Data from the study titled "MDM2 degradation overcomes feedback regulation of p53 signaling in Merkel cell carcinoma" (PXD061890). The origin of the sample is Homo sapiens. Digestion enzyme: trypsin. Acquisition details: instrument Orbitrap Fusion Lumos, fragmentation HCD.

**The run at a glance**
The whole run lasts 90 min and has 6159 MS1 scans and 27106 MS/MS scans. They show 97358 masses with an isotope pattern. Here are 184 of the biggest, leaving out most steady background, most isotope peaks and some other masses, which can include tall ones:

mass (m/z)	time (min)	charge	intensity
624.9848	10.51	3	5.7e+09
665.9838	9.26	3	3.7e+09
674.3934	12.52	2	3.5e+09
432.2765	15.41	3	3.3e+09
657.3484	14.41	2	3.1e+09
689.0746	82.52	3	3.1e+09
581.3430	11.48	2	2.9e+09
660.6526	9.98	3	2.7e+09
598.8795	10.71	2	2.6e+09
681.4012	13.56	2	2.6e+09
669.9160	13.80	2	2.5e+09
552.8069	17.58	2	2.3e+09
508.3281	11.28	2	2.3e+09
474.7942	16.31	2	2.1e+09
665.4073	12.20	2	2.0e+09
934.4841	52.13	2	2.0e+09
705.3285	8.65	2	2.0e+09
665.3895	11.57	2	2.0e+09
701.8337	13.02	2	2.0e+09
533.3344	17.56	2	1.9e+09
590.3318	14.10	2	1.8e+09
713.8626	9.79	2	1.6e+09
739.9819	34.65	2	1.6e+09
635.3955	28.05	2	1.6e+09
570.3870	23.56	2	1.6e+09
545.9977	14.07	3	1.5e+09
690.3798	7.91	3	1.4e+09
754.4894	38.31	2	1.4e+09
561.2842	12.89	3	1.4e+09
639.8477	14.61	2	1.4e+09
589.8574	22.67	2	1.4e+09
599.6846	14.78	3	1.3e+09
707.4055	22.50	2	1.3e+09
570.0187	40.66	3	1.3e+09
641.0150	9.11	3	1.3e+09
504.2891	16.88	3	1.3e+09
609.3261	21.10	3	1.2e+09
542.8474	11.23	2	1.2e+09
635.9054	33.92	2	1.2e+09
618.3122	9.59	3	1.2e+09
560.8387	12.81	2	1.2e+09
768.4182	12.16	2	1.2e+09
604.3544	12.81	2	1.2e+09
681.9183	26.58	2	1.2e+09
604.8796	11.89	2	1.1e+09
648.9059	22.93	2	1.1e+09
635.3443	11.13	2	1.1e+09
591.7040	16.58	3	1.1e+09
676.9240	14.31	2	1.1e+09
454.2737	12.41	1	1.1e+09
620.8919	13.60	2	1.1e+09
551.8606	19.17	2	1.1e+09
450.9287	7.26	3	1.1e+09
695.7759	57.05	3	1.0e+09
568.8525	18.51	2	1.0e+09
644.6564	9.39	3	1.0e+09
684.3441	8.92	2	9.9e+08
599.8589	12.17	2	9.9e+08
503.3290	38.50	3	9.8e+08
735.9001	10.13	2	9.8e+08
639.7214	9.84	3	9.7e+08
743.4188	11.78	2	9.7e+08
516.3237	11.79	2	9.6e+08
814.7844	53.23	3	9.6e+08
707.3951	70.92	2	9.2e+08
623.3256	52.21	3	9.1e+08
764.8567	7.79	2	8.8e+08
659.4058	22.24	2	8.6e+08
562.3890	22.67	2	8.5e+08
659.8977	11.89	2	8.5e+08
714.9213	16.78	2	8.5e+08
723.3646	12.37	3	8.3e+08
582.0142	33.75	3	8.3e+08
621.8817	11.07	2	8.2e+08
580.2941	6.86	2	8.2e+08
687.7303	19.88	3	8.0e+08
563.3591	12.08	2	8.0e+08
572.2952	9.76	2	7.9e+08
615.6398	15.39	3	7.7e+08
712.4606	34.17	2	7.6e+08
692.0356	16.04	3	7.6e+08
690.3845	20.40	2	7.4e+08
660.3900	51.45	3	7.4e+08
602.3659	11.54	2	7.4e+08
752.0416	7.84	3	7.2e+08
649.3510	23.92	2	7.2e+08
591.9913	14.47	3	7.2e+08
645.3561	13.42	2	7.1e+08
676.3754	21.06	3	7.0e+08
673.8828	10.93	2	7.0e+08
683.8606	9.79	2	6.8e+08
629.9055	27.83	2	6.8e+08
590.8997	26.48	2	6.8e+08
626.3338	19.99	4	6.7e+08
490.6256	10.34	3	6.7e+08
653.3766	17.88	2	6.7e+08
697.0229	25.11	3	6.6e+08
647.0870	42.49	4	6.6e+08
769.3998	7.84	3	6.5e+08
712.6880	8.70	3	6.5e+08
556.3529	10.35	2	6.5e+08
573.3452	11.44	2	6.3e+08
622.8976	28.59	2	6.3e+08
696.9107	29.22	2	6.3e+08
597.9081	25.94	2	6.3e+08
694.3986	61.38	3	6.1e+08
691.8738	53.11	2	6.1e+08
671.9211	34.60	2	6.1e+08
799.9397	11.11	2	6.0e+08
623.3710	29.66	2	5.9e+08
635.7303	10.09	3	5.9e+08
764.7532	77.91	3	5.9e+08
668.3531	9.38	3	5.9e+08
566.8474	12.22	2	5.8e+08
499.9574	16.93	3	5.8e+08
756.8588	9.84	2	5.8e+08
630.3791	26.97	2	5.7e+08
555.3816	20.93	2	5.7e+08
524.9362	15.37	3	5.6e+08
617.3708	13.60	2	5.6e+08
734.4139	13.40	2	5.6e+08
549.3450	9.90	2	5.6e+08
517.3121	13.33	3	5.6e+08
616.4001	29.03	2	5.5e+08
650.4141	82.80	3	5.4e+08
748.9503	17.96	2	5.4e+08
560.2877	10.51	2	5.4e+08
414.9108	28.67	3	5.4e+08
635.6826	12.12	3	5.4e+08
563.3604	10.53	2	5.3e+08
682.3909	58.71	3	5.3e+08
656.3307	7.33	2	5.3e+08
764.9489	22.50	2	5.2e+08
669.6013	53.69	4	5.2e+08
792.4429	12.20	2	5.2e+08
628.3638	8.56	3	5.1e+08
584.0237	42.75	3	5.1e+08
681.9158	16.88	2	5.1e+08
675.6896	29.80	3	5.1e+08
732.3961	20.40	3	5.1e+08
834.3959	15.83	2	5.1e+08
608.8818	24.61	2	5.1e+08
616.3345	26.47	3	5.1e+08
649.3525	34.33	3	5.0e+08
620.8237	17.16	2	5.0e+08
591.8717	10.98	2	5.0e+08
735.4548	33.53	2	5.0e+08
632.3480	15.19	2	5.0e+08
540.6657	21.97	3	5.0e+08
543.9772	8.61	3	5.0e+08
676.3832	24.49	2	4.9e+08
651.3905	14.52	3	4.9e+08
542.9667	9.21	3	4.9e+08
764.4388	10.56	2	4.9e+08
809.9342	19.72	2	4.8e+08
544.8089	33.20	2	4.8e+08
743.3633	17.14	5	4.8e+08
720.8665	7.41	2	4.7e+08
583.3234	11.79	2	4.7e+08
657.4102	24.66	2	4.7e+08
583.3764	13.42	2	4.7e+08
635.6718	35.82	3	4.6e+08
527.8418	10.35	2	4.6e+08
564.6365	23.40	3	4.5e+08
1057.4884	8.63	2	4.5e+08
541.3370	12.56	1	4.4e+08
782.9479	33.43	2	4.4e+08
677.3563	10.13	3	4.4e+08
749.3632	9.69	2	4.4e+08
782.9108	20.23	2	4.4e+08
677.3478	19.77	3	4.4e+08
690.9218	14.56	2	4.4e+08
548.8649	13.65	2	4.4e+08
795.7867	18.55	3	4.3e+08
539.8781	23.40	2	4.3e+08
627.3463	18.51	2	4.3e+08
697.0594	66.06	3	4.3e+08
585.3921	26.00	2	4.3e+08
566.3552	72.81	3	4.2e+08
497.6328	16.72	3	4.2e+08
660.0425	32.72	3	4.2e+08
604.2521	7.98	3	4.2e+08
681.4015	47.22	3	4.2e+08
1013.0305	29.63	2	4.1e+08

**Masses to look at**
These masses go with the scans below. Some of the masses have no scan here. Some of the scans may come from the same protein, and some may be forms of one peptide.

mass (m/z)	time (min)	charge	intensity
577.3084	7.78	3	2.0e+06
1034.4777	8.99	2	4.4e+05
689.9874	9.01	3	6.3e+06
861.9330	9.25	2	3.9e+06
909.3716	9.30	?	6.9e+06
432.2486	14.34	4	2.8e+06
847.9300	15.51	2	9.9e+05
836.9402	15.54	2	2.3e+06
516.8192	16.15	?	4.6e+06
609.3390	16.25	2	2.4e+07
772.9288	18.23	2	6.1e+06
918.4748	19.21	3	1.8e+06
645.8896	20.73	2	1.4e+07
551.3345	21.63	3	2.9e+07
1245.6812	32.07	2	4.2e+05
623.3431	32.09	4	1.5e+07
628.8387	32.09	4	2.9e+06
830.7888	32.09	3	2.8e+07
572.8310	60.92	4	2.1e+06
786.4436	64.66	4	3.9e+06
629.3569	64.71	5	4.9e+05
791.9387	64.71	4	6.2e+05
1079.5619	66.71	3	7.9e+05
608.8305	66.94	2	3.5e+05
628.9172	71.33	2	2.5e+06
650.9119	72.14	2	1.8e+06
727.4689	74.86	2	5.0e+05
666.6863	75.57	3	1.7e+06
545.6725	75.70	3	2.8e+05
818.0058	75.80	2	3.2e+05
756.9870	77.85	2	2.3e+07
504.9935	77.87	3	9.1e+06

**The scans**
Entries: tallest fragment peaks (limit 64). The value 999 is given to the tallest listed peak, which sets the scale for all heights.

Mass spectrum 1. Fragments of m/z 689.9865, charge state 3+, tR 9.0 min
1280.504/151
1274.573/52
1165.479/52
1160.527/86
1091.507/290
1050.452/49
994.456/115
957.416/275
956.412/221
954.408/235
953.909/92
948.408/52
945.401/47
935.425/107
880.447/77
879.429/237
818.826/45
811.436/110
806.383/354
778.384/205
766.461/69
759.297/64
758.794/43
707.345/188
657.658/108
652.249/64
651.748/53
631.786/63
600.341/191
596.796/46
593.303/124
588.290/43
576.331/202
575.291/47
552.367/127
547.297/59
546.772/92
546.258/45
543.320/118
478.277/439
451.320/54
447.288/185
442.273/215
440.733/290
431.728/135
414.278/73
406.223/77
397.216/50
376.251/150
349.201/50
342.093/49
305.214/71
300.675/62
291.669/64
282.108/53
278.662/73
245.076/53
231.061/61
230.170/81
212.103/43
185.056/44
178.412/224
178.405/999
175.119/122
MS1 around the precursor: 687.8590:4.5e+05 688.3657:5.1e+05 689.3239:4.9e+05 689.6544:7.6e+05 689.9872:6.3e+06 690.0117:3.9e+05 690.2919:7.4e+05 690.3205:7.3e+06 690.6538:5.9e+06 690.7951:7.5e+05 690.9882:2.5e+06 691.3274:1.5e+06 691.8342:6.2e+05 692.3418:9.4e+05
Possible sequences:
#1 (tmtpro)-AAEDDEDDDVDTK(tmtpro) with a sodium ion in place of a proton (+21.982 Da) (unlocalised)	90%
Protein: Prothymosin alpha (PTMA, P06454)
Labelled peaks:
- whole tag, 305.214
- b1, 376.251
- b2, 447.288
- y1, 451.320
- y2, 552.367
- b3, 576.331
- y8^2, 631.786
- y4, 766.461
- a5, 778.384
- b5, 806.383
- b6, 935.425
- b7, 1050.452
- b8, 1165.479

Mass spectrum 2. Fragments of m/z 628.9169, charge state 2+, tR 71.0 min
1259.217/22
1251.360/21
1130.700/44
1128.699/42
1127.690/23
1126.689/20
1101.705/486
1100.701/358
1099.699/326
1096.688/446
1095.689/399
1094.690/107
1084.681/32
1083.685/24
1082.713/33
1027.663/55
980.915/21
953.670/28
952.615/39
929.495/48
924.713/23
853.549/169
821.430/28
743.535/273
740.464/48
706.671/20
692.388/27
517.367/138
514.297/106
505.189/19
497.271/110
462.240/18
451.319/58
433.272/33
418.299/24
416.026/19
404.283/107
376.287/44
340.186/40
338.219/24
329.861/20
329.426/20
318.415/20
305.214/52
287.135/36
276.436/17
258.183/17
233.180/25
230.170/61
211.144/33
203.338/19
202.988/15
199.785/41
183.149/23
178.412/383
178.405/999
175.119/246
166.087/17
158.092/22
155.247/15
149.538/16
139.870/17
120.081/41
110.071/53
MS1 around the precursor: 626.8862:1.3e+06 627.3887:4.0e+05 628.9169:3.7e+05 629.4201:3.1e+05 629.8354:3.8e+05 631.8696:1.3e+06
Possible sequences:
#1 (tmtpro)-VLLLPLER	95%
Protein: E3 ubiquitin-protein ligase UBR5 (UBR5, O95071)
Labelled peaks:
- y1-17, 158.092
- y1, 175.119
- y2-17, 287.135
- whole tag, 305.214
- PLE internal, 340.186
- a1, 376.287
- b1, 404.283
- y4-17, 497.271
- y4, 514.297
- b2, 517.367
- y6, 740.464
- b4, 743.535
- y7, 853.549
- b6, 953.670
- b7, 1082.713

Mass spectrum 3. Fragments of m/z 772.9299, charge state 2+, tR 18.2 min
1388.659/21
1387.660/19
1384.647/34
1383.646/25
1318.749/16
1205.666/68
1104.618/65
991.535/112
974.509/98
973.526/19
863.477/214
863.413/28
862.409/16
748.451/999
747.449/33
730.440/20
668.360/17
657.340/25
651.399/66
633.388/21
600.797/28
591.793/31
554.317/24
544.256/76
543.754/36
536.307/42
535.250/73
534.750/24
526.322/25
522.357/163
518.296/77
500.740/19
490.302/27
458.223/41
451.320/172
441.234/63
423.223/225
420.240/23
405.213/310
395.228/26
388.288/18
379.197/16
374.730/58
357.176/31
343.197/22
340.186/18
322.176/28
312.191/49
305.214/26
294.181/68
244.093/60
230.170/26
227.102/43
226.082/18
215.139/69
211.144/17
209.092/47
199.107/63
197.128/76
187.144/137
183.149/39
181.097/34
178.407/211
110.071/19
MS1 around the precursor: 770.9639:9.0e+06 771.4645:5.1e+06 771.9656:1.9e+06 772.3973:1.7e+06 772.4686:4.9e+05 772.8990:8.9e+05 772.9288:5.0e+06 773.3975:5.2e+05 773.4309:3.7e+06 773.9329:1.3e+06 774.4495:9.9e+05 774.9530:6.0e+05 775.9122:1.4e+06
Possible sequences:
#1 EPITLQDPEAK(tmtpro)	99%
Protein: NADH-cytochrome b5 reductase 2 (CYB5R2, Q6BCY4)
Labelled peaks:
- PI-28 internal, 183.149
- IT-28 internal, 187.144
- IT-18 internal, 197.128
- a2, 199.107
- b2-18, 209.092
- PI internal, 211.144
- IT internal, 215.139
- b2, 227.102
- QD internal, 244.093
- whole tag, 305.214
- a3, 312.191
- b3-18, 322.176
- b3, 340.186
- TLQ internal, 343.197
- LQD internal, 357.176
- b4-18, 423.223
- b4, 441.234
- y1, 451.320
- TLQD internal, 458.223
- y2, 522.357
- a5, 526.322
- b5-18, 536.307
- b5, 554.317
- y3-18, 633.388
- y3, 651.399
- PITLQD internal, 668.360
- y4-18, 730.440
- y4, 748.451
- y5, 863.477
- y6-18, 973.526
- y6-17, 974.509
- y6, 991.535
- y7, 1104.618
- y8, 1205.666
- y9, 1318.749

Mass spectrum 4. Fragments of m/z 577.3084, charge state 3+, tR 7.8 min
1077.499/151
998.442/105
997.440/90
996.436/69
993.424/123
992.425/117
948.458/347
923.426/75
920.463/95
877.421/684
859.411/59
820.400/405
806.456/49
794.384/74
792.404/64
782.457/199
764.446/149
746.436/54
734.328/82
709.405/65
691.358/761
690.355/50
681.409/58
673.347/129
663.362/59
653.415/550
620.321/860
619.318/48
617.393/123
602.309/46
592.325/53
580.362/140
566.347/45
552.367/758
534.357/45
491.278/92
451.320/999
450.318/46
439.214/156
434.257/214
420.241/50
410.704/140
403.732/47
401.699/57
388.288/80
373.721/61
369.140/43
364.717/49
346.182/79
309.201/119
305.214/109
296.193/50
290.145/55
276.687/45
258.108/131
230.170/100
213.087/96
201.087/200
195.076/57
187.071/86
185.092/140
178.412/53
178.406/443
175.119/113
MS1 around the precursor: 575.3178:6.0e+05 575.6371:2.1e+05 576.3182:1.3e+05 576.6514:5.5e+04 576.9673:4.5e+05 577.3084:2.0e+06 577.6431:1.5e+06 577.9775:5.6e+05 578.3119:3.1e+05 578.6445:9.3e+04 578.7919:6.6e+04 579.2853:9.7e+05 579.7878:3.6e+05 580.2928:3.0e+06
Possible sequences:
#1 (tmtpro)-EGEAEGAETTK(tmtpro)	99%
Protein: Serine/threonine-protein kinase Chk2 (CHEK2, O96017)
Labelled peaks:
- GE internal, 187.071
- EA internal, 201.087
- GEA internal, 258.108
- y2^2, 276.687
- whole tag, 305.214
- b1, 434.257
- y1, 451.320
- b2, 491.278
- y2-18, 534.357
- y2, 552.367
- a3, 592.325
- b3-18, 602.309
- b3, 620.321
- y3, 653.415
- a4, 663.362
- b4-18, 673.347
- b4, 691.358
- y4-18, 764.446
- y4, 782.457
- a5, 792.404
- b5, 820.400
- b6-18, 859.411
- b6, 877.421
- a7, 920.463
- b7, 948.458
- b8, 1077.499

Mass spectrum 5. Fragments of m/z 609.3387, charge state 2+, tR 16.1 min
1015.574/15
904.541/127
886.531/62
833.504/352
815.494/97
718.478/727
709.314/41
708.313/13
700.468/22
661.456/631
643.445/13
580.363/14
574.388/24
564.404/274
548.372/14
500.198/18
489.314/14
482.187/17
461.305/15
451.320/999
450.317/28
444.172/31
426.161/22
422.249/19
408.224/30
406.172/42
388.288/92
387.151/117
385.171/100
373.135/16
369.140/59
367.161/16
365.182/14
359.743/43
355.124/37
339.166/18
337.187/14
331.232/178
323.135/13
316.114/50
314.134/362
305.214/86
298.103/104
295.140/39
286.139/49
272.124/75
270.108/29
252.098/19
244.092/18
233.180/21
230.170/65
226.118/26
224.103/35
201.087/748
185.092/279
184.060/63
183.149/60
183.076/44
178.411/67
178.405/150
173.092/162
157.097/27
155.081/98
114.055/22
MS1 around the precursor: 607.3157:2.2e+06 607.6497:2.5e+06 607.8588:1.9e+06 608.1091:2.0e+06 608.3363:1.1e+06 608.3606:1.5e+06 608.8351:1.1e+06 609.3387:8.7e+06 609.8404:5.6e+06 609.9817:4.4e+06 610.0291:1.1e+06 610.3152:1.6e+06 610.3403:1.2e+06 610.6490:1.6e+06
Possible sequences:
#1 (ac)-AAEADGPLK(tmtpro)	99%
Protein: Mannose-P-dolichol utilization defect 1 protein (MPDU1, O75352)
Labelled peaks:
- b1, 114.055
- GP internal, 155.081
- a2, 157.097
- AE-28 internal, 173.092
- AE-18 internal, 183.076
- b2, 185.092
- AE internal, 201.087
- ADG internal, 244.092
- DGP internal, 270.108
- AEA internal, 272.124
- a3, 286.139
- EAD-18 internal, 298.103
- whole tag, 305.214
- b3, 314.134
- EAD internal, 316.114
- y4^2, 359.743
- b4-18, 367.161
- EADG internal, 373.135
- b4, 385.171
- AEAD internal, 387.151
- y1, 451.320
- b5-18, 482.187
- b5, 500.198
- y2, 564.404
- y3-18, 643.445
- y3, 661.456
- y4-18, 700.468
- y4, 718.478
- y5-18, 815.494
- y5, 833.504
- y6-18, 886.531
- y6, 904.541
- y7-18, 1015.574

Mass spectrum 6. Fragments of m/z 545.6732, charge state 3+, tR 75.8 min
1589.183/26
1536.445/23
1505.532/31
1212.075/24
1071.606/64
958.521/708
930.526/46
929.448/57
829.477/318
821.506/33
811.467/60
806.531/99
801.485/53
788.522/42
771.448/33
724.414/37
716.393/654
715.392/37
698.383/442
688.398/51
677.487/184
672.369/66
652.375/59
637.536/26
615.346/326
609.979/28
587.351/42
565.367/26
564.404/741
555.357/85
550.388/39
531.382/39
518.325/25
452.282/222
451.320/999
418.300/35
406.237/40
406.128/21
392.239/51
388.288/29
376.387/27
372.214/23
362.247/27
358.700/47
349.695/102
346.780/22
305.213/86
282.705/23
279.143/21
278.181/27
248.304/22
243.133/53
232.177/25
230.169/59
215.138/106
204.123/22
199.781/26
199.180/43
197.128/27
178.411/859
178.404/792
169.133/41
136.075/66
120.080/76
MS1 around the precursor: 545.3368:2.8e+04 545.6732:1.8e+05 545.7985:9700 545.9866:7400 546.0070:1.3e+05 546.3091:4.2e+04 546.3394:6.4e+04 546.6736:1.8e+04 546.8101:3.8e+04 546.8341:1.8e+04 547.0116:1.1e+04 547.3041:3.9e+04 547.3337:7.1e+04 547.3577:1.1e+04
Possible sequences:
#1 (tmtpro)-FYTIEILK(tmtpro)	99%
Protein: Prolactin-inducible protein (PIP, P12273)
Labelled peaks:
- immonium F, 120.080
- immonium Y, 136.075
- TI-18 internal, 197.128
- TI internal, 215.138
- IE internal, 243.133
- y2^2, 282.705
- whole tag, 305.213
- y1, 451.320
- b1, 452.282
- y2, 564.404
- a2, 587.351
- b2, 615.346
- y3, 677.487
- a3, 688.398
- b3-18, 698.383
- b3, 716.393
- y4-18, 788.522
- a4, 801.485
- y4, 806.531
- b4-18, 811.467
- b4, 829.477
- a5, 930.526
- b5, 958.521
- b6, 1071.606

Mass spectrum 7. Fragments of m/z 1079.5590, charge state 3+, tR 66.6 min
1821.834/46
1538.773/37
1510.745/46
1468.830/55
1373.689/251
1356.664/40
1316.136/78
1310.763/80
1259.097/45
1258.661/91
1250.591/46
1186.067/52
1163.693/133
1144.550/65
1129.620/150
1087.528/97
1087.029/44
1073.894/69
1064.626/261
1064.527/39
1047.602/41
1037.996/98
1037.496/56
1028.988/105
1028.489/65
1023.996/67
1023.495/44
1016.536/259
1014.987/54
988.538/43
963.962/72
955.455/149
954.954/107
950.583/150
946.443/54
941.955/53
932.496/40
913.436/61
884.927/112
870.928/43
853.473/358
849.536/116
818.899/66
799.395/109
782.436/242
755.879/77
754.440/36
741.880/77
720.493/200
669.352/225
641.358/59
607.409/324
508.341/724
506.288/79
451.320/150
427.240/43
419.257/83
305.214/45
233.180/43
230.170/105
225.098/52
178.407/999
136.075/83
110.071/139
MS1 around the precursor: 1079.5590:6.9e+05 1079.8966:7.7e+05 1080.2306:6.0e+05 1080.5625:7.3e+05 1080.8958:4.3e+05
Possible sequences:
#1 (tmtpro)-NSYIAYIEDHSGNGTFVNTELVGK(tmtpro)	99%
Protein: Serine/threonine-protein kinase Chk2 (CHEK2, O96017)
Labelled peaks:
- immonium H, 110.071
- immonium Y, 136.075
- HS internal, 225.098
- whole tag, 305.214
- b1, 419.257
- y1, 451.320
- b2, 506.288
- y2, 508.341
- y3, 607.409
- a3, 641.358
- b3, 669.352
- y4, 720.493
- a4, 754.440
- b10^2, 755.879
- b4, 782.436
- b11^2, 799.395
- b12-18^2, 818.899
- y5, 849.536
- b5, 853.473
- b13^2, 884.927
- b14^2, 913.436
- y15^2, 932.496
- y6, 950.583
- b15-18^2, 954.954
- b15-17^2, 955.455
- b15^2, 963.962
- a6, 988.538
- b6, 1016.536
- b16-18^2, 1028.489
- b16-17^2, 1028.988
- b16^2, 1037.496
- b16^2 isotope, 1037.996
- y7-17, 1047.602
- y7, 1064.626
- precursor-17^3, 1073.894
- b17^2, 1087.029
- b17^2 isotope, 1087.528
- b7, 1129.620
- y8, 1163.693
- b19-17^2, 1186.067
- b20-17^2, 1250.591
- b8, 1258.661
- b20^2, 1259.097
- y9, 1310.763
- b9-17, 1356.664
- b9, 1373.689
- y11, 1468.830
- b10, 1510.745

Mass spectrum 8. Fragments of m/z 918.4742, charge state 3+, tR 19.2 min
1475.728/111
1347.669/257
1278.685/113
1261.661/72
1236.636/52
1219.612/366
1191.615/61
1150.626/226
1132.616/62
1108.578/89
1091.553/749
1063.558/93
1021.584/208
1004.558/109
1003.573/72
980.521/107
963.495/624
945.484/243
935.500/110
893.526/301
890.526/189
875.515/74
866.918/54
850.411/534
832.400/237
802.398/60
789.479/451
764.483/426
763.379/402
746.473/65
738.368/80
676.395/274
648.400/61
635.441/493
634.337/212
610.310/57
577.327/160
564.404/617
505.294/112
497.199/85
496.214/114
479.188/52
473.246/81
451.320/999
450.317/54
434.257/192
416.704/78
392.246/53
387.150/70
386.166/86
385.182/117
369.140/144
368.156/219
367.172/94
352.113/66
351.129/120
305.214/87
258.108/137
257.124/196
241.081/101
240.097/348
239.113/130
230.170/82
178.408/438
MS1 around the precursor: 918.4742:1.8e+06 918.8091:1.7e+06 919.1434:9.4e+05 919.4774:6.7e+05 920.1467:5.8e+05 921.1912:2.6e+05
Possible sequences:
#1 (tmtpro)-EAEESLQQQQQEQEEALK(tmtpro)	99%
Protein: GRIP1-associated protein 1 (GRIPAP1, Q4V328)
Labelled peaks:
- QE-18 internal, 240.097
- QQ internal, 257.124
- QE internal, 258.108
- whole tag, 305.214
- QQE-18 internal, 368.156
- EQE-18 internal, 369.140
- QQQ internal, 385.182
- QQE internal, 386.166
- EQE internal, 387.150
- b1, 434.257
- y1, 451.320
- b2, 505.294
- y2, 564.404
- b3, 634.337
- y3, 635.441
- y4-18, 746.473
- b4, 763.379
- y4, 764.483
- b5-18, 832.400
- b5, 850.411
- y5-18, 875.515
- y5, 893.526
- a6, 935.500
- b6-18, 945.484
- b6, 963.495
- y6-18, 1003.573
- y6-17, 1004.558
- y6, 1021.584
- a7, 1063.558
- b7, 1091.553
- y7-18, 1132.616
- y7, 1150.626
- a8, 1191.615
- b8, 1219.612
- y8-17, 1261.661
- y8, 1278.685
- b9, 1347.669
- b10, 1475.728

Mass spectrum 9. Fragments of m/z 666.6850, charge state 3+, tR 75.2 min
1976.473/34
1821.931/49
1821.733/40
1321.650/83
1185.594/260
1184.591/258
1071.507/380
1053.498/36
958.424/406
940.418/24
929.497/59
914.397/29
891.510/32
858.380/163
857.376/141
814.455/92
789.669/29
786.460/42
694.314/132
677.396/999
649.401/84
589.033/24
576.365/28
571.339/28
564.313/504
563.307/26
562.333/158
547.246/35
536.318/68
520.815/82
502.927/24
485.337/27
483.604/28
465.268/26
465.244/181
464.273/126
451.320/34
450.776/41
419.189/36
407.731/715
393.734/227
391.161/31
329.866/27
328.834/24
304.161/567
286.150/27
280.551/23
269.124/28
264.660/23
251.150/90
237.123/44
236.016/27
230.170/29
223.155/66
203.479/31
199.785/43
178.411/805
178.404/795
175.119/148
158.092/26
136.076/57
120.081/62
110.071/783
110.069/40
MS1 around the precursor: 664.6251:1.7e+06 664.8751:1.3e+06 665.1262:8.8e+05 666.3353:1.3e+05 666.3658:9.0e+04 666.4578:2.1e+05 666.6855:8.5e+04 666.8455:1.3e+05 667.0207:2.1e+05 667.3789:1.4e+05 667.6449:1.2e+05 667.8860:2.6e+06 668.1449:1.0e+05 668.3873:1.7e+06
Possible sequences:
#1 (tmtpro)-C(cam)VLHLLTYFQDER	99%
Protein: Nucleoporin NUP188 (NUP188, Q5SRE5)
Labelled peaks:
- immonium H, 110.071
- immonium F, 120.081
- immonium Y, 136.076
- y1-17, 158.092
- y1, 175.119
- LH-28 internal, 223.155
- LH internal, 251.150
- y2-18, 286.150
- y2, 304.161
- FQD internal, 391.161
- b4^2, 407.731
- y3, 419.189
- b5^2, 464.273
- b1, 465.244
- b6^2, 520.815
- a2, 536.318
- y4, 547.246
- b7-18^2, 562.333
- b2, 564.313
- b7^2, 571.339
- a3, 649.401
- b3, 677.396
- y5, 694.314
- a4, 786.460
- b4, 814.455
- y6, 857.376
- y7-18, 940.418
- y7, 958.424
- y8-18, 1053.498
- y8, 1071.507
- y9, 1184.591
- y9 isotope, 1185.594
- y10, 1321.650

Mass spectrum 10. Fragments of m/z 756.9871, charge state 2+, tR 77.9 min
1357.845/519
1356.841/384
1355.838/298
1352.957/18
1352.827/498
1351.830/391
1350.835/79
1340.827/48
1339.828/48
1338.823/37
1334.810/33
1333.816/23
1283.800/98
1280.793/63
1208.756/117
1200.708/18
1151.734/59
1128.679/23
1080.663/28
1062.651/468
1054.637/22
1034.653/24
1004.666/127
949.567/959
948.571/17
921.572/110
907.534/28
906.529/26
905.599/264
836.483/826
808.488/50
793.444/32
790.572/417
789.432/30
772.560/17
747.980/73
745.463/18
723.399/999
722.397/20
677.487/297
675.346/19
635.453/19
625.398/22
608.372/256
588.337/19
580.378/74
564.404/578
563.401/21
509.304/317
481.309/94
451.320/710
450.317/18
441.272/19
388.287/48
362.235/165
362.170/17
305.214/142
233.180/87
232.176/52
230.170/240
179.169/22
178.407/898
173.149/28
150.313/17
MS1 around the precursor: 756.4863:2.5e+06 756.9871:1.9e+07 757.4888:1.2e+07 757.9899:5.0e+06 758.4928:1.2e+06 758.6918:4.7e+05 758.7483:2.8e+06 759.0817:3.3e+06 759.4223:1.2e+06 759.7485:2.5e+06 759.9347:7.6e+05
Possible sequences:
#1 (tmtpro)-GFVDLIIK(tmtpro)	99%
Protein: NADH-cytochrome b5 reductase 2 (CYB5R2, Q6BCY4)
Labelled peaks:
- whole tag, 305.214
- FVD internal, 362.170
- b1, 362.235
- VDLI internal, 441.272
- y1, 451.320
- a2, 481.309
- b2, 509.304
- y2, 564.404
- a3, 580.378
- b3, 608.372
- y3, 677.487
- b4, 723.399
- precursor-18^2, 747.980
- y4-18, 772.560
- y4, 790.572
- a5, 808.488
- b5, 836.483
- y5, 905.599
- a6, 921.572
- b6, 949.567
- y6, 1004.666
- a7, 1034.653
- b7, 1062.651
- y7, 1151.734

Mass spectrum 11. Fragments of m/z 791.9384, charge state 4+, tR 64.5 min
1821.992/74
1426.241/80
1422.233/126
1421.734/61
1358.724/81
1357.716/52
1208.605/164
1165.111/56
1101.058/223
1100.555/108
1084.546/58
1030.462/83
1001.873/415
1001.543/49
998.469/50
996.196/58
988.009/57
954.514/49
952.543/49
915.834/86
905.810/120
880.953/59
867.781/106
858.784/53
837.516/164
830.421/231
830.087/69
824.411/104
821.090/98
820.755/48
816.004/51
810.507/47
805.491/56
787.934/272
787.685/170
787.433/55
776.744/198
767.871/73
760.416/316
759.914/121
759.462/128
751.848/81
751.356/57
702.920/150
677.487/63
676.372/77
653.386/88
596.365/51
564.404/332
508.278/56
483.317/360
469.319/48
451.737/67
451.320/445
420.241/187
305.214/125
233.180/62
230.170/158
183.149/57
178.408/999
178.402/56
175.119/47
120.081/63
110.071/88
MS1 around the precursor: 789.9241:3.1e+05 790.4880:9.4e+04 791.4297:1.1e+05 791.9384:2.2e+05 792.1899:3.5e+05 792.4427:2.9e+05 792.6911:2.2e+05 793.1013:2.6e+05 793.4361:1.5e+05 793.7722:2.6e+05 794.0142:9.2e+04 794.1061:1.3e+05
Possible sequences:
#1 (tmtpro)-DLK(tmtpro)PENVLLSSQEEDC(cam)LIK(tmtpro) + a sodium ion in place of a proton (+21.982 Da) (site open)	90%
Protein: Serine/threonine-protein kinase Chk2 (CHEK2, O96017)
Labelled peaks:
- whole tag, 305.214
- b1, 420.241
- y1, 451.320
- b3^2, 483.317
- y2, 564.404
- b5^2, 596.365
- b6^2, 653.386
- y3, 677.487
- b7^2, 702.920
- b8^2, 759.462
- y10^2, 767.871
- precursor-18^4, 787.433
- precursor-17^4, 787.685
- precursor-17^4 isotope, 787.934
- b9^2, 816.004
- y11^2, 824.411
- y4, 837.516
- y12^2, 880.953
- y18^3, 915.834
- y5, 952.543
- y16^2, 1100.555
- y16^2 isotope, 1101.058
- b18^2, 1357.716

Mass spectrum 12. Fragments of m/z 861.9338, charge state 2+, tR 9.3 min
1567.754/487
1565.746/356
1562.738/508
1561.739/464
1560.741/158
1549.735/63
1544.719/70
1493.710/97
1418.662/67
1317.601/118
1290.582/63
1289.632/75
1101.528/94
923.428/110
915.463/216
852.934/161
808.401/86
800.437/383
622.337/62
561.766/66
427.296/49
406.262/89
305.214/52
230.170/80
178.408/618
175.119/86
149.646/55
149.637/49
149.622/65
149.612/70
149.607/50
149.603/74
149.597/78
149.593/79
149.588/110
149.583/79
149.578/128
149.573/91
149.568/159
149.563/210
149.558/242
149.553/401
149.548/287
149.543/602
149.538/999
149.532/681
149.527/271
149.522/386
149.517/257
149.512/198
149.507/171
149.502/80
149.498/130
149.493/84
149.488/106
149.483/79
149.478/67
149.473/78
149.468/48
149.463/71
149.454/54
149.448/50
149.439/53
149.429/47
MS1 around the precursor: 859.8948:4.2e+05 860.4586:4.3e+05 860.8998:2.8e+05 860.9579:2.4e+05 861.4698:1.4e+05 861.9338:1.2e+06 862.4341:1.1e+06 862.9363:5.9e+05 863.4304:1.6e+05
Possible sequences:
#1 (tmtpro)-TSEADDAAGAAAAAAR	70%
Protein: Junction-mediating and -regulatory protein (JMY, Q8N9B5), if the peptide is right
Labelled peaks:
- y1, 175.119
- whole tag, 305.214
- b1, 406.262
- b3, 622.337
- y10, 800.437
- b5, 808.401
- precursor-18^2, 852.934
- y11, 915.463
- b6, 923.428
- y13, 1101.528
- y15, 1317.601

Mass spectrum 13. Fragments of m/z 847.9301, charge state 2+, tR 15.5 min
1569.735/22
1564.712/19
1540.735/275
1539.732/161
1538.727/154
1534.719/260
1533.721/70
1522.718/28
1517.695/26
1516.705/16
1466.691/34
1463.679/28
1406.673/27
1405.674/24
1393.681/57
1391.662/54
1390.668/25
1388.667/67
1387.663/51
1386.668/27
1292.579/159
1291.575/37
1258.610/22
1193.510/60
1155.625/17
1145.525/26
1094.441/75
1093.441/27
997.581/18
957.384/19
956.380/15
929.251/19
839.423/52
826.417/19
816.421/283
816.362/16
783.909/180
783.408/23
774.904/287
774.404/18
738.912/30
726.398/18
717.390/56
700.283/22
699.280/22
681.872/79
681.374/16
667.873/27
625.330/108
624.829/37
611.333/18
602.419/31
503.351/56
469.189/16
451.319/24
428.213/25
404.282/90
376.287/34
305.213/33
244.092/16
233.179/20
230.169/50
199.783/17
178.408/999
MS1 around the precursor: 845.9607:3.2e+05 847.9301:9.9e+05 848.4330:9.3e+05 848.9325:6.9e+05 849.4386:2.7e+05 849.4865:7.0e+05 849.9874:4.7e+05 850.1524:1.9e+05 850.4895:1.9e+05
Possible sequences:
#1 (tmtpro)-VVVHQETEIADE and a sodium ion in place of a proton (+21.982 Da), position not fixed by the fragments	40%
Protein: Protein 4.1 (EPB41, P11171), if the peptide is right
Labelled peaks:
- whole tag, 305.213
- a1, 376.287
- b1, 404.282
- y4, 469.189
- b2, 503.351
- b3, 602.419
- y6, 699.280
- b11^2, 774.404
- precursor-17^2, 839.423
- y8, 956.380
- y9, 1093.441
- y11, 1291.575

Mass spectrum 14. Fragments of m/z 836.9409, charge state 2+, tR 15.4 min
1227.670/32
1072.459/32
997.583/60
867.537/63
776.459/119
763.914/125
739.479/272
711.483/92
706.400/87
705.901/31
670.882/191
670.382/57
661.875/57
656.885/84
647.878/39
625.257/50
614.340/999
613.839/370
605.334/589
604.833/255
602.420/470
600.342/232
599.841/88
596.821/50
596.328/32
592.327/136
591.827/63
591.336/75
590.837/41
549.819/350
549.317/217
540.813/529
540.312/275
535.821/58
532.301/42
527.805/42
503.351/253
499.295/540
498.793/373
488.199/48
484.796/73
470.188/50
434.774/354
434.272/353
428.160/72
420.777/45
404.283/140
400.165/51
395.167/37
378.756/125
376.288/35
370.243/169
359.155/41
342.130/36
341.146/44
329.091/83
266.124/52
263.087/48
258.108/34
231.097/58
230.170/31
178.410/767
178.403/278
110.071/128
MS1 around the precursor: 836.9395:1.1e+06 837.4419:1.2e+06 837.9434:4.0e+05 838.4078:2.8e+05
Possible sequences:
#1 (tmtpro)-VVVHQETEIADE	99%
Protein: Protein 4.1 (EPB41, P11171)
Labelled peaks:
- immonium H, 110.071
- y2, 263.087
- QET-18 internal, 341.146
- QET internal, 359.155
- a1, 376.288
- HQE internal, 395.167
- b1, 404.283
- QETE internal, 488.199
- b6^2, 498.793
- b2, 503.351
- b7-18^2, 540.312
- b7^2, 549.317
- b3, 602.420
- b8-18^2, 604.833
- b8^2, 613.839
- b9^2, 670.382
- b10^2, 705.901
- a4, 711.483
- b4, 739.479
- b5, 867.537

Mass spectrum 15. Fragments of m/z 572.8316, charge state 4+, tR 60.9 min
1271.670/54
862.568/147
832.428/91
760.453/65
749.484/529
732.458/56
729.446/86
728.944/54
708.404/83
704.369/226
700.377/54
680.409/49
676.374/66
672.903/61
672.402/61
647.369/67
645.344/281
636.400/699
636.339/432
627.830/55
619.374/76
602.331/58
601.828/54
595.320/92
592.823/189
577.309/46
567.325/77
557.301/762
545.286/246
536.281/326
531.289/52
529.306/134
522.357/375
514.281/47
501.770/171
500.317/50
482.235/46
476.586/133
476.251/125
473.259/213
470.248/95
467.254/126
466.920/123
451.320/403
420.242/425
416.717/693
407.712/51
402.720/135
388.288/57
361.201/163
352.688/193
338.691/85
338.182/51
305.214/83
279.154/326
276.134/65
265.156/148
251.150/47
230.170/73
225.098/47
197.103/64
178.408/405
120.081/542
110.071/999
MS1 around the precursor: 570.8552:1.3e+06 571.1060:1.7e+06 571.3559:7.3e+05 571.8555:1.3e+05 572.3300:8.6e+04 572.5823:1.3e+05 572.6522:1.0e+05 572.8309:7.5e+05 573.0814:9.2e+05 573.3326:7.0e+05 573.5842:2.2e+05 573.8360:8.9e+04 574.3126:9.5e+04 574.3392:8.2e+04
Possible sequences:
#1 (tmtpro)-DHFQLGSLSHLLNAK(tmtpro)	99%
Protein: AP-3 complex subunit beta-2 (AP3B2, Q13367)
Labelled peaks:
- immonium H, 110.071
- immonium F, 120.081
- SH-28 internal, 197.103
- SH internal, 225.098
- HL internal, 251.150
- FQ internal, 276.134
- b2^2, 279.154
- whole tag, 305.214
- LSH internal, 338.182
- b3^2, 352.688
- b4-18^2, 407.712
- b4^2, 416.717
- b1, 420.242
- y1, 451.320
- b5^2, 473.259
- b10^3, 476.251
- b10^3 isotope, 476.586
- y6^2, 500.317
- b6^2, 501.770
- y2, 522.357
- a2, 529.306
- b7-18^2, 536.281
- b7^2, 545.286
- b2, 557.301
- b8-18^2, 592.823
- b8^2, 601.828
- b8^2 isotope, 602.331
- y3-17, 619.374
- b9-18^2, 636.339
- y3, 636.400
- b9^2, 645.344
- y10^2, 672.402
- y10^2 isotope, 672.903
- a3, 676.374
- b3, 704.369
- y11^2, 728.944
- y11^2 isotope, 729.446
- y4-17, 732.458
- y4, 749.484
- b4, 832.428
- y5, 862.568
- b9-18, 1271.670

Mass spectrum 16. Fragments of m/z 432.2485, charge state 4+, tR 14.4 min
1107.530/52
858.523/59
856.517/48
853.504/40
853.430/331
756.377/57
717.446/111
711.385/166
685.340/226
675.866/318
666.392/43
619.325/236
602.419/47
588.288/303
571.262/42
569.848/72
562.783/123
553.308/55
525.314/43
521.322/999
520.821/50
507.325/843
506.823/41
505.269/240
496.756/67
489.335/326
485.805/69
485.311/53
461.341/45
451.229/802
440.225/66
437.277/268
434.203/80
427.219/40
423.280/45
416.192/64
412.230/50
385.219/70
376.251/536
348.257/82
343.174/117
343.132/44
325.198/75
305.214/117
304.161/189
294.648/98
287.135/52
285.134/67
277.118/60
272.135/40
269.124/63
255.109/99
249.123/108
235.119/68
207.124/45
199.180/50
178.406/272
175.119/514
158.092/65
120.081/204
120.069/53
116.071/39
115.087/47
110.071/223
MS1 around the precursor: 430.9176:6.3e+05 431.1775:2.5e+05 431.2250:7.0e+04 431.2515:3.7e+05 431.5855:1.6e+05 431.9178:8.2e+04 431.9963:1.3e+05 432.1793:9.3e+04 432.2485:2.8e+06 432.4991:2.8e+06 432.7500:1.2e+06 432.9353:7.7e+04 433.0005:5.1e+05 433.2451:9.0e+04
Possible sequences:
#1 (tmtpro)-ALIDRPAPHFER	99%
Protein: Protein 4.1 (EPB41, P11171)
Labelled peaks:
- immonium H, 110.071
- immonium F, 120.081
- y1-17, 158.092
- y1, 175.119
- PH-28 internal, 207.124
- PH internal, 235.119
- FE-28 internal, 249.123
- DR internal, 272.135
- FE internal, 277.118
- HF internal, 285.134
- y2-17, 287.135
- y4^2, 294.648
- y2, 304.161
- whole tag, 305.214
- RPA internal, 325.198
- y5^2, 343.174
- a1, 348.257
- b1, 376.251
- IDR internal, 385.219
- y7^2, 427.219
- y3-17, 434.203
- b5^2, 437.277
- DRPA internal, 440.225
- y3, 451.229
- a2, 461.341
- b6^2, 485.805
- b2, 489.335
- y8-17^2, 496.756
- y8^2, 505.269
- b7^2, 521.322
- y9^2, 562.783
- b8^2, 569.848
- y4-17, 571.262
- y4, 588.288
- b3, 602.419
- y10^2, 619.325
- y11^2, 675.866
- y5, 685.340
- b4, 717.446
- y6, 756.377
- y7, 853.430
- b5-17, 856.517
- y9-17, 1107.530

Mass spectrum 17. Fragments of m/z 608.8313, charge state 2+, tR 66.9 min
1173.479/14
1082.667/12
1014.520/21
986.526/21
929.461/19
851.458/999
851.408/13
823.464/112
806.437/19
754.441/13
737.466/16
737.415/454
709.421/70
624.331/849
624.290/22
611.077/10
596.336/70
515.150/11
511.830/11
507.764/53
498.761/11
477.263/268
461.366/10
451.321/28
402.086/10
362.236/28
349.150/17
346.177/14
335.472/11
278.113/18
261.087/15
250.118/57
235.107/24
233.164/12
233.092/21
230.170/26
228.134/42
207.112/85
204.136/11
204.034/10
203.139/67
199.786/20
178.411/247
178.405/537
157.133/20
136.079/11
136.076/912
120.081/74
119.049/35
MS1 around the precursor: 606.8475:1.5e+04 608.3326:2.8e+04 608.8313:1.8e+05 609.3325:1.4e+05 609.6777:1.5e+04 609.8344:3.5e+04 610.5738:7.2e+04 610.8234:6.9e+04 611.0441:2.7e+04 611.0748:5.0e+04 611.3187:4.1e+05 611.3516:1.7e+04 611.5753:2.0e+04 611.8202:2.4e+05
Possible sequences:
#1 (tmtpro)-GDFLNYAL	98%
Protein: E3 ubiquitin-protein ligase UBR5 (UBR5, O95071)
Labelled peaks:
- immonium F, 120.081
- immonium Y, 136.076
- y2, 203.139
- YA-28 internal, 207.112
- LN internal, 228.134
- YA internal, 235.107
- NY-28 internal, 250.118
- NY internal, 278.113
- NYA internal, 349.150
- b1, 362.236
- b2, 477.263
- a3, 596.336
- b3, 624.331
- a4, 709.421
- b4, 737.415
- a5, 823.464
- b5, 851.458
- a6, 986.526
- b6, 1014.520

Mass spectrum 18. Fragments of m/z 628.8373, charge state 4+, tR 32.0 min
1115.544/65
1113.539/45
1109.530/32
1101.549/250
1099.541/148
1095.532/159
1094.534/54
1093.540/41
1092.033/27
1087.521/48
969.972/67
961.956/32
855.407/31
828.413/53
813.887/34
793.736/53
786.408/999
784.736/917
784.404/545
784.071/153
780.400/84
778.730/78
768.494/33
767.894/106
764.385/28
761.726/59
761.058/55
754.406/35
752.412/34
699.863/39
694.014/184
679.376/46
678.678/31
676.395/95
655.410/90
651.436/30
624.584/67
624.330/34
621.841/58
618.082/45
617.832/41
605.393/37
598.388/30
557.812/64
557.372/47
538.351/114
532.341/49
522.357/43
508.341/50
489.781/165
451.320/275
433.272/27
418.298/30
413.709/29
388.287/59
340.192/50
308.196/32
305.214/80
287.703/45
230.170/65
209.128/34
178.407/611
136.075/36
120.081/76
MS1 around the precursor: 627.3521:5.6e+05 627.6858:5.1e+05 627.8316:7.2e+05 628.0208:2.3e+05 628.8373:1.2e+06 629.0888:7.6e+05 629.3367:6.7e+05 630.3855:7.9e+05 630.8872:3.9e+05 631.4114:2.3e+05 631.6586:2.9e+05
Possible sequences: unknown

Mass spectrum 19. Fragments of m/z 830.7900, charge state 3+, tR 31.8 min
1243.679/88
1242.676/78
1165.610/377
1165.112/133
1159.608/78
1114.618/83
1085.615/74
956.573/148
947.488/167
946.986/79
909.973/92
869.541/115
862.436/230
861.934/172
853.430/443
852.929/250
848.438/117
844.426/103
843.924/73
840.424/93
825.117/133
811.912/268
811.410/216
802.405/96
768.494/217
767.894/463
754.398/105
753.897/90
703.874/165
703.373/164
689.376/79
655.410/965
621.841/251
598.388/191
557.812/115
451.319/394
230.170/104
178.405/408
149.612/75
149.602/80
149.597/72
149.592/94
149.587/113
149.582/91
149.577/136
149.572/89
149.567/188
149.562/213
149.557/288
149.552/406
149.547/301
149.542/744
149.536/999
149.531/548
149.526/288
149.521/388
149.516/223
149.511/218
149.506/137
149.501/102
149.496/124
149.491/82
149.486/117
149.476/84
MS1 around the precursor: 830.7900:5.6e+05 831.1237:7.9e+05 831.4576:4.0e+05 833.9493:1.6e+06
Possible sequences:
#1 (tmtpro)-IRPGEQEQYESTIGFK(tmtpro)	99%
Protein: Protein 4.1 (EPB41, P11171)
Labelled peaks:
- y1, 451.319
- b7^2, 557.812
- y2, 598.388
- b8^2, 621.841
- y3, 655.410
- b9^2, 703.373
- b9^2 isotope, 703.874
- b10^2, 767.894
- y4, 768.494
- b11-18^2, 802.405
- b11^2, 811.410
- b11^2 isotope, 811.912
- precursor-17^3, 825.117
- b12-18^2, 852.929
- b12-18^2 isotope, 853.430
- b12^2, 861.934
- b12^2 isotope, 862.436
- y5, 869.541
- b14^2, 946.986
- b14^2 isotope, 947.488
- y6, 956.573
- y7, 1085.615
- b7, 1114.618
- b8, 1242.676
- b8 isotope, 1243.679

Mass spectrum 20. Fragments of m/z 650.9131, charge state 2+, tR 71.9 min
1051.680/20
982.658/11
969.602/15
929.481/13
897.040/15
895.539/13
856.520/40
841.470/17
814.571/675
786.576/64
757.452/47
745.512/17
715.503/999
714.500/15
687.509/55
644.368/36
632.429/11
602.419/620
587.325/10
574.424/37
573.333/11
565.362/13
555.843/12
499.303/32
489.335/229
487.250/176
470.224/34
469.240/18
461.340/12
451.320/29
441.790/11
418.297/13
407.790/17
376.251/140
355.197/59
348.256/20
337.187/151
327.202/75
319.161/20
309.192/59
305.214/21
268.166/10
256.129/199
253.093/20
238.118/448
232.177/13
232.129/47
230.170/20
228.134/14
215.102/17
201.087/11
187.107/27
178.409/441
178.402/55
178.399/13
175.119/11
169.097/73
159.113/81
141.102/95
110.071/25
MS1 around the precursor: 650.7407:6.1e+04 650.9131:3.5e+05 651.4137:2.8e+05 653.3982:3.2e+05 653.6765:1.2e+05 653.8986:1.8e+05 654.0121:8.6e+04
Possible sequences:
#1 (tmtpro)-ALLLVPASVN	99%
Protein: Nucleoporin NUP188 (NUP188, Q5SRE5)
Labelled peaks:
- PA-28 internal, 141.102
- SV-28 internal, 159.113
- PA internal, 169.097
- SV internal, 187.107
- y2-17, 215.102
- y2, 232.129
- PAS-18 internal, 238.118
- PAS internal, 256.129
- VPA internal, 268.166
- whole tag, 305.214
- y3, 319.161
- a1, 348.256
- VPAS internal, 355.197
- b1, 376.251
- a2, 461.340
- y5-18, 469.240
- y5-17, 470.224
- y5, 487.250
- b2, 489.335
- a3, 574.424
- b3, 602.419
- a4, 687.509
- b4, 715.503
- a5, 786.576
- b5, 814.571
- b7, 982.658
- b8-18, 1051.680

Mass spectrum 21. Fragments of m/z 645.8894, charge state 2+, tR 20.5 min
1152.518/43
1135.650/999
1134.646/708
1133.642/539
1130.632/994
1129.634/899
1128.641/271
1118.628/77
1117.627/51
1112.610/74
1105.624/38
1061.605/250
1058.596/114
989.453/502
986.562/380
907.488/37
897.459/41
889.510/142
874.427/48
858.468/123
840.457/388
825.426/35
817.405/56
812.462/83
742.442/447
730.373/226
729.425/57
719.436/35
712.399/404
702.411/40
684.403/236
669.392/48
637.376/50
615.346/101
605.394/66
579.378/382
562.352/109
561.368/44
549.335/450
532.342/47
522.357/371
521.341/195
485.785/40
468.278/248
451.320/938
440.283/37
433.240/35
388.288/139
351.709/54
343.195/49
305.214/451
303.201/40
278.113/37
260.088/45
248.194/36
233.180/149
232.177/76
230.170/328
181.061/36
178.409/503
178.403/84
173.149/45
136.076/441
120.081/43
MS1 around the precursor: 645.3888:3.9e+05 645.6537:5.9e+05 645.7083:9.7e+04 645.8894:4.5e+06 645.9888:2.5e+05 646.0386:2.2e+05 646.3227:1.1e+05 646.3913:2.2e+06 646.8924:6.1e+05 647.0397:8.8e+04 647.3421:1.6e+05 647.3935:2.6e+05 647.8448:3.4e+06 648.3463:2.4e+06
Possible sequences: none found
A peptide near this m/z would explain some peaks: (tmtpro)-YFDSGDYNM(ox)AK(tmtpro), 3+, precursor 645.66. Ions: y1 451.320, y2 522.357, b2 615.346, y3 669.392, b3 730.373, b4 817.405, b5 874.427, b6 989.453, b7 1152.518

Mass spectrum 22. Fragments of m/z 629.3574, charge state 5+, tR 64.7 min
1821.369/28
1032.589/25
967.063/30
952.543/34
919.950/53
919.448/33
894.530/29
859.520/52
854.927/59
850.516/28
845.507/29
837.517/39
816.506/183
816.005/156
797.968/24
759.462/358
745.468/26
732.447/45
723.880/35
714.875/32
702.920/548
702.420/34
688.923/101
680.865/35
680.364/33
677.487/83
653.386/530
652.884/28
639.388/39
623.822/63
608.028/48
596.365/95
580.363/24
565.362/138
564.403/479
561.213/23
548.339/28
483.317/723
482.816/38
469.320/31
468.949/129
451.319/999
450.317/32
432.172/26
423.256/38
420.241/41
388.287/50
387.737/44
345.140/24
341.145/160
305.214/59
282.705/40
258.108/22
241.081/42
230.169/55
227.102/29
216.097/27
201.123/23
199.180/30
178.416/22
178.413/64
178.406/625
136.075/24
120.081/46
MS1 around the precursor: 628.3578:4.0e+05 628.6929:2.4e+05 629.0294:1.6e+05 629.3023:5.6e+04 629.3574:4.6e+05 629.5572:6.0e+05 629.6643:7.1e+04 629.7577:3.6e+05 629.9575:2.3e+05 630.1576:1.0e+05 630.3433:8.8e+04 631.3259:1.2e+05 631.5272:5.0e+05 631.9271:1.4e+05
Against scan 11, the neutral mass is about 21.97 Da lighter. The peaks in common include that scan's b7^2, b8^2, b9^2, y1, y2, y3, y4 and y5.
Possible sequences:
#1 (tmtpro)-DLK(tmtpro)PENVLLSSQEEDC(cam)LIK(tmtpro)	99%
Protein: Serine/threonine-protein kinase Chk2 (CHEK2, O96017)
Labelled peaks:
- LS internal, 201.123
- SQ internal, 216.097
- PE internal, 227.102
- QE internal, 258.108
- y2^2, 282.705
- whole tag, 305.214
- PEN internal, 341.145
- SQE internal, 345.140
- b1, 420.241
- SSQE internal, 432.172
- y1, 451.319
- b3^2, 483.317
- y2, 564.403
- b5^2, 596.365
- b6^2, 653.386
- y3, 677.487
- b7^2, 702.920
- b8^2, 759.462
- b9^2, 816.005
- b9^2 isotope, 816.506
- y4, 837.517
- b10-18^2, 850.516
- b10^2, 859.520
- b11-17^2, 894.530
- y5, 952.543
- b12^2, 967.063

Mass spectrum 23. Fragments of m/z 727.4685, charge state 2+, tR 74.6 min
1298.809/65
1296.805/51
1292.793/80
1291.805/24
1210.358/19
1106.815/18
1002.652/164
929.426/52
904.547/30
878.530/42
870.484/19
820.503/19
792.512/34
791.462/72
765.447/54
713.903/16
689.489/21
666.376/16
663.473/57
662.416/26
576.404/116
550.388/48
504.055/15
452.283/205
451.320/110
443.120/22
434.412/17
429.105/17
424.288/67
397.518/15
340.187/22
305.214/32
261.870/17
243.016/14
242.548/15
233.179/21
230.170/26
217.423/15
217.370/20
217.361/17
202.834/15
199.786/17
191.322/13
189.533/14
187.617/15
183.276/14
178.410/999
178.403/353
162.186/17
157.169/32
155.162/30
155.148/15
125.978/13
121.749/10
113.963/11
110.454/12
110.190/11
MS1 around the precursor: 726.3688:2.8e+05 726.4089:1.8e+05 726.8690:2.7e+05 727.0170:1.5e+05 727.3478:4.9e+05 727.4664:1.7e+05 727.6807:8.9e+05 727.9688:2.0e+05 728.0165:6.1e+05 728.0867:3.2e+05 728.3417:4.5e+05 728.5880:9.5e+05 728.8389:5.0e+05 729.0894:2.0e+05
Possible sequences:
#1 (tmtpro)-FPLELVK(tmtpro)	99%
Protein: Amphoterin-induced protein 1 (AMIGO1, Q86WK6)
Labelled peaks:
- whole tag, 305.214
- PLE internal, 340.187
- a1, 424.288
- y1, 451.320
- b1, 452.283
- y2, 550.388
- b3, 662.416
- y3, 663.473
- b4, 791.462
- y4, 792.512
- b5, 904.547
- y6, 1002.652

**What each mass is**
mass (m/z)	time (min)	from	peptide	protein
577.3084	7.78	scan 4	(tmtpro)-EGEAEGAETTK(tmtpro)	CHEK2
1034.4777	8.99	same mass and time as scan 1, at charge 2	(tmtpro)-AAEDDEDDDVDTK(tmtpro) with a sodium ion in place of a proton (+21.982 Da) (unlocalised)	PTMA
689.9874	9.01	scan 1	(tmtpro)-AAEDDEDDDVDTK(tmtpro), carrying a sodium ion in place of a proton (+21.982 Da) at an undetermined site	PTMA
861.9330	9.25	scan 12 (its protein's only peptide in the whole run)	(tmtpro)-TSEADDAAGAAAAAAR (uncertain)	JMY, if the peptide is right (rests on one peptide)
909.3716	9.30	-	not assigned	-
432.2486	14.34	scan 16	(tmtpro)-ALIDRPAPHFER	EPB41
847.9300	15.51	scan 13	(tmtpro)-VVVHQETEIADE with a sodium ion in place of a proton (+21.982 Da) (unlocalised) (only a guess)	EPB41, if the peptide is right
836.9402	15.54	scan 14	(tmtpro)-VVVHQETEIADE	EPB41
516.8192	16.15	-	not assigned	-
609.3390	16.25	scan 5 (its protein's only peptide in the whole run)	(ac)-AAEADGPLK(tmtpro)	MPDU1 (rests on one peptide)
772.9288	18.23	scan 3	EPITLQDPEAK(tmtpro)	CYB5R2
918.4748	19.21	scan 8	(tmtpro)-EAEESLQQQQQEQEEALK(tmtpro)	GRIPAP1
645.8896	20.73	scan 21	not assigned	-
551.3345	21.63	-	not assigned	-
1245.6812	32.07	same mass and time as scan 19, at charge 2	(tmtpro)-IRPGEQEQYESTIGFK(tmtpro)	EPB41
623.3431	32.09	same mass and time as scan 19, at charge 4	(tmtpro)-IRPGEQEQYESTIGFK(tmtpro)	EPB41
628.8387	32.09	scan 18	not assigned	-
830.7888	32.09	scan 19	(tmtpro)-IRPGEQEQYESTIGFK(tmtpro)	EPB41
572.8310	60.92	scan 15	(tmtpro)-DHFQLGSLSHLLNAK(tmtpro)	AP3B2
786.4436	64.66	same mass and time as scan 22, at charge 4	(tmtpro)-DLK(tmtpro)PENVLLSSQEEDC(cam)LIK(tmtpro)	CHEK2
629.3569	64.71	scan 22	(tmtpro)-DLK(tmtpro)PENVLLSSQEEDC(cam)LIK(tmtpro)	CHEK2
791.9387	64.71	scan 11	(tmtpro)-DLK(tmtpro)PENVLLSSQEEDC(cam)LIK(tmtpro) and a sodium ion in place of a proton (+21.982 Da), position not fixed by the fragments	CHEK2
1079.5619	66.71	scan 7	(tmtpro)-NSYIAYIEDHSGNGTFVNTELVGK(tmtpro)	CHEK2
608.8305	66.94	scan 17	(tmtpro)-GDFLNYAL	UBR5
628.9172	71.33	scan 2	(tmtpro)-VLLLPLER	UBR5
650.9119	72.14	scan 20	(tmtpro)-ALLLVPASVN	NUP188
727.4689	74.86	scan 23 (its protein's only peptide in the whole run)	(tmtpro)-FPLELVK(tmtpro)	AMIGO1 (rests on one peptide)
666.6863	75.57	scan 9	(tmtpro)-C(cam)VLHLLTYFQDER	NUP188
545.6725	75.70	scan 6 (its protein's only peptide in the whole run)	(tmtpro)-FYTIEILK(tmtpro)	PIP (rests on one peptide)
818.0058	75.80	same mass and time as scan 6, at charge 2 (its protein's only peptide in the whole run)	(tmtpro)-FYTIEILK(tmtpro)	PIP (rests on one peptide)
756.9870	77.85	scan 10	(tmtpro)-GFVDLIIK(tmtpro)	CYB5R2
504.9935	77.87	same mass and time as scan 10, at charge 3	(tmtpro)-GFVDLIIK(tmtpro)	CYB5R2

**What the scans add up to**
- Scans 2 and 17: 2 peptides of E3 ubiquitin-protein ligase UBR5 (UBR5, O95071). These scans cover residues 296-303 and 1915-1922 of its 2799 residues.
- Scans 3 and 10: 2 peptides of NADH-cytochrome b5 reductase 2 (CYB5R2, Q6BCY4). These scans cover residues 7-17 and 79-86 of its 276 residues.
- Scans 4, 7, 11 and 22: 3 peptides of Serine/threonine-protein kinase Chk2 (CHEK2, O96017). These scans cover residues 154-177, 347-365 and 524-534 of its 543 residues.
- Scans 9 and 20: 2 peptides of Nucleoporin NUP188 (NUP188, Q5SRE5). These scans cover residues 139-151 and 1142-1151 of its 1749 residues.
- Scans 14, 16 and 19: 3 peptides of Protein 4.1 (EPB41, P11171). These scans cover residues 451-466, 522-533 and 853-864 of its 864 residues. Scan 13 may belong here too.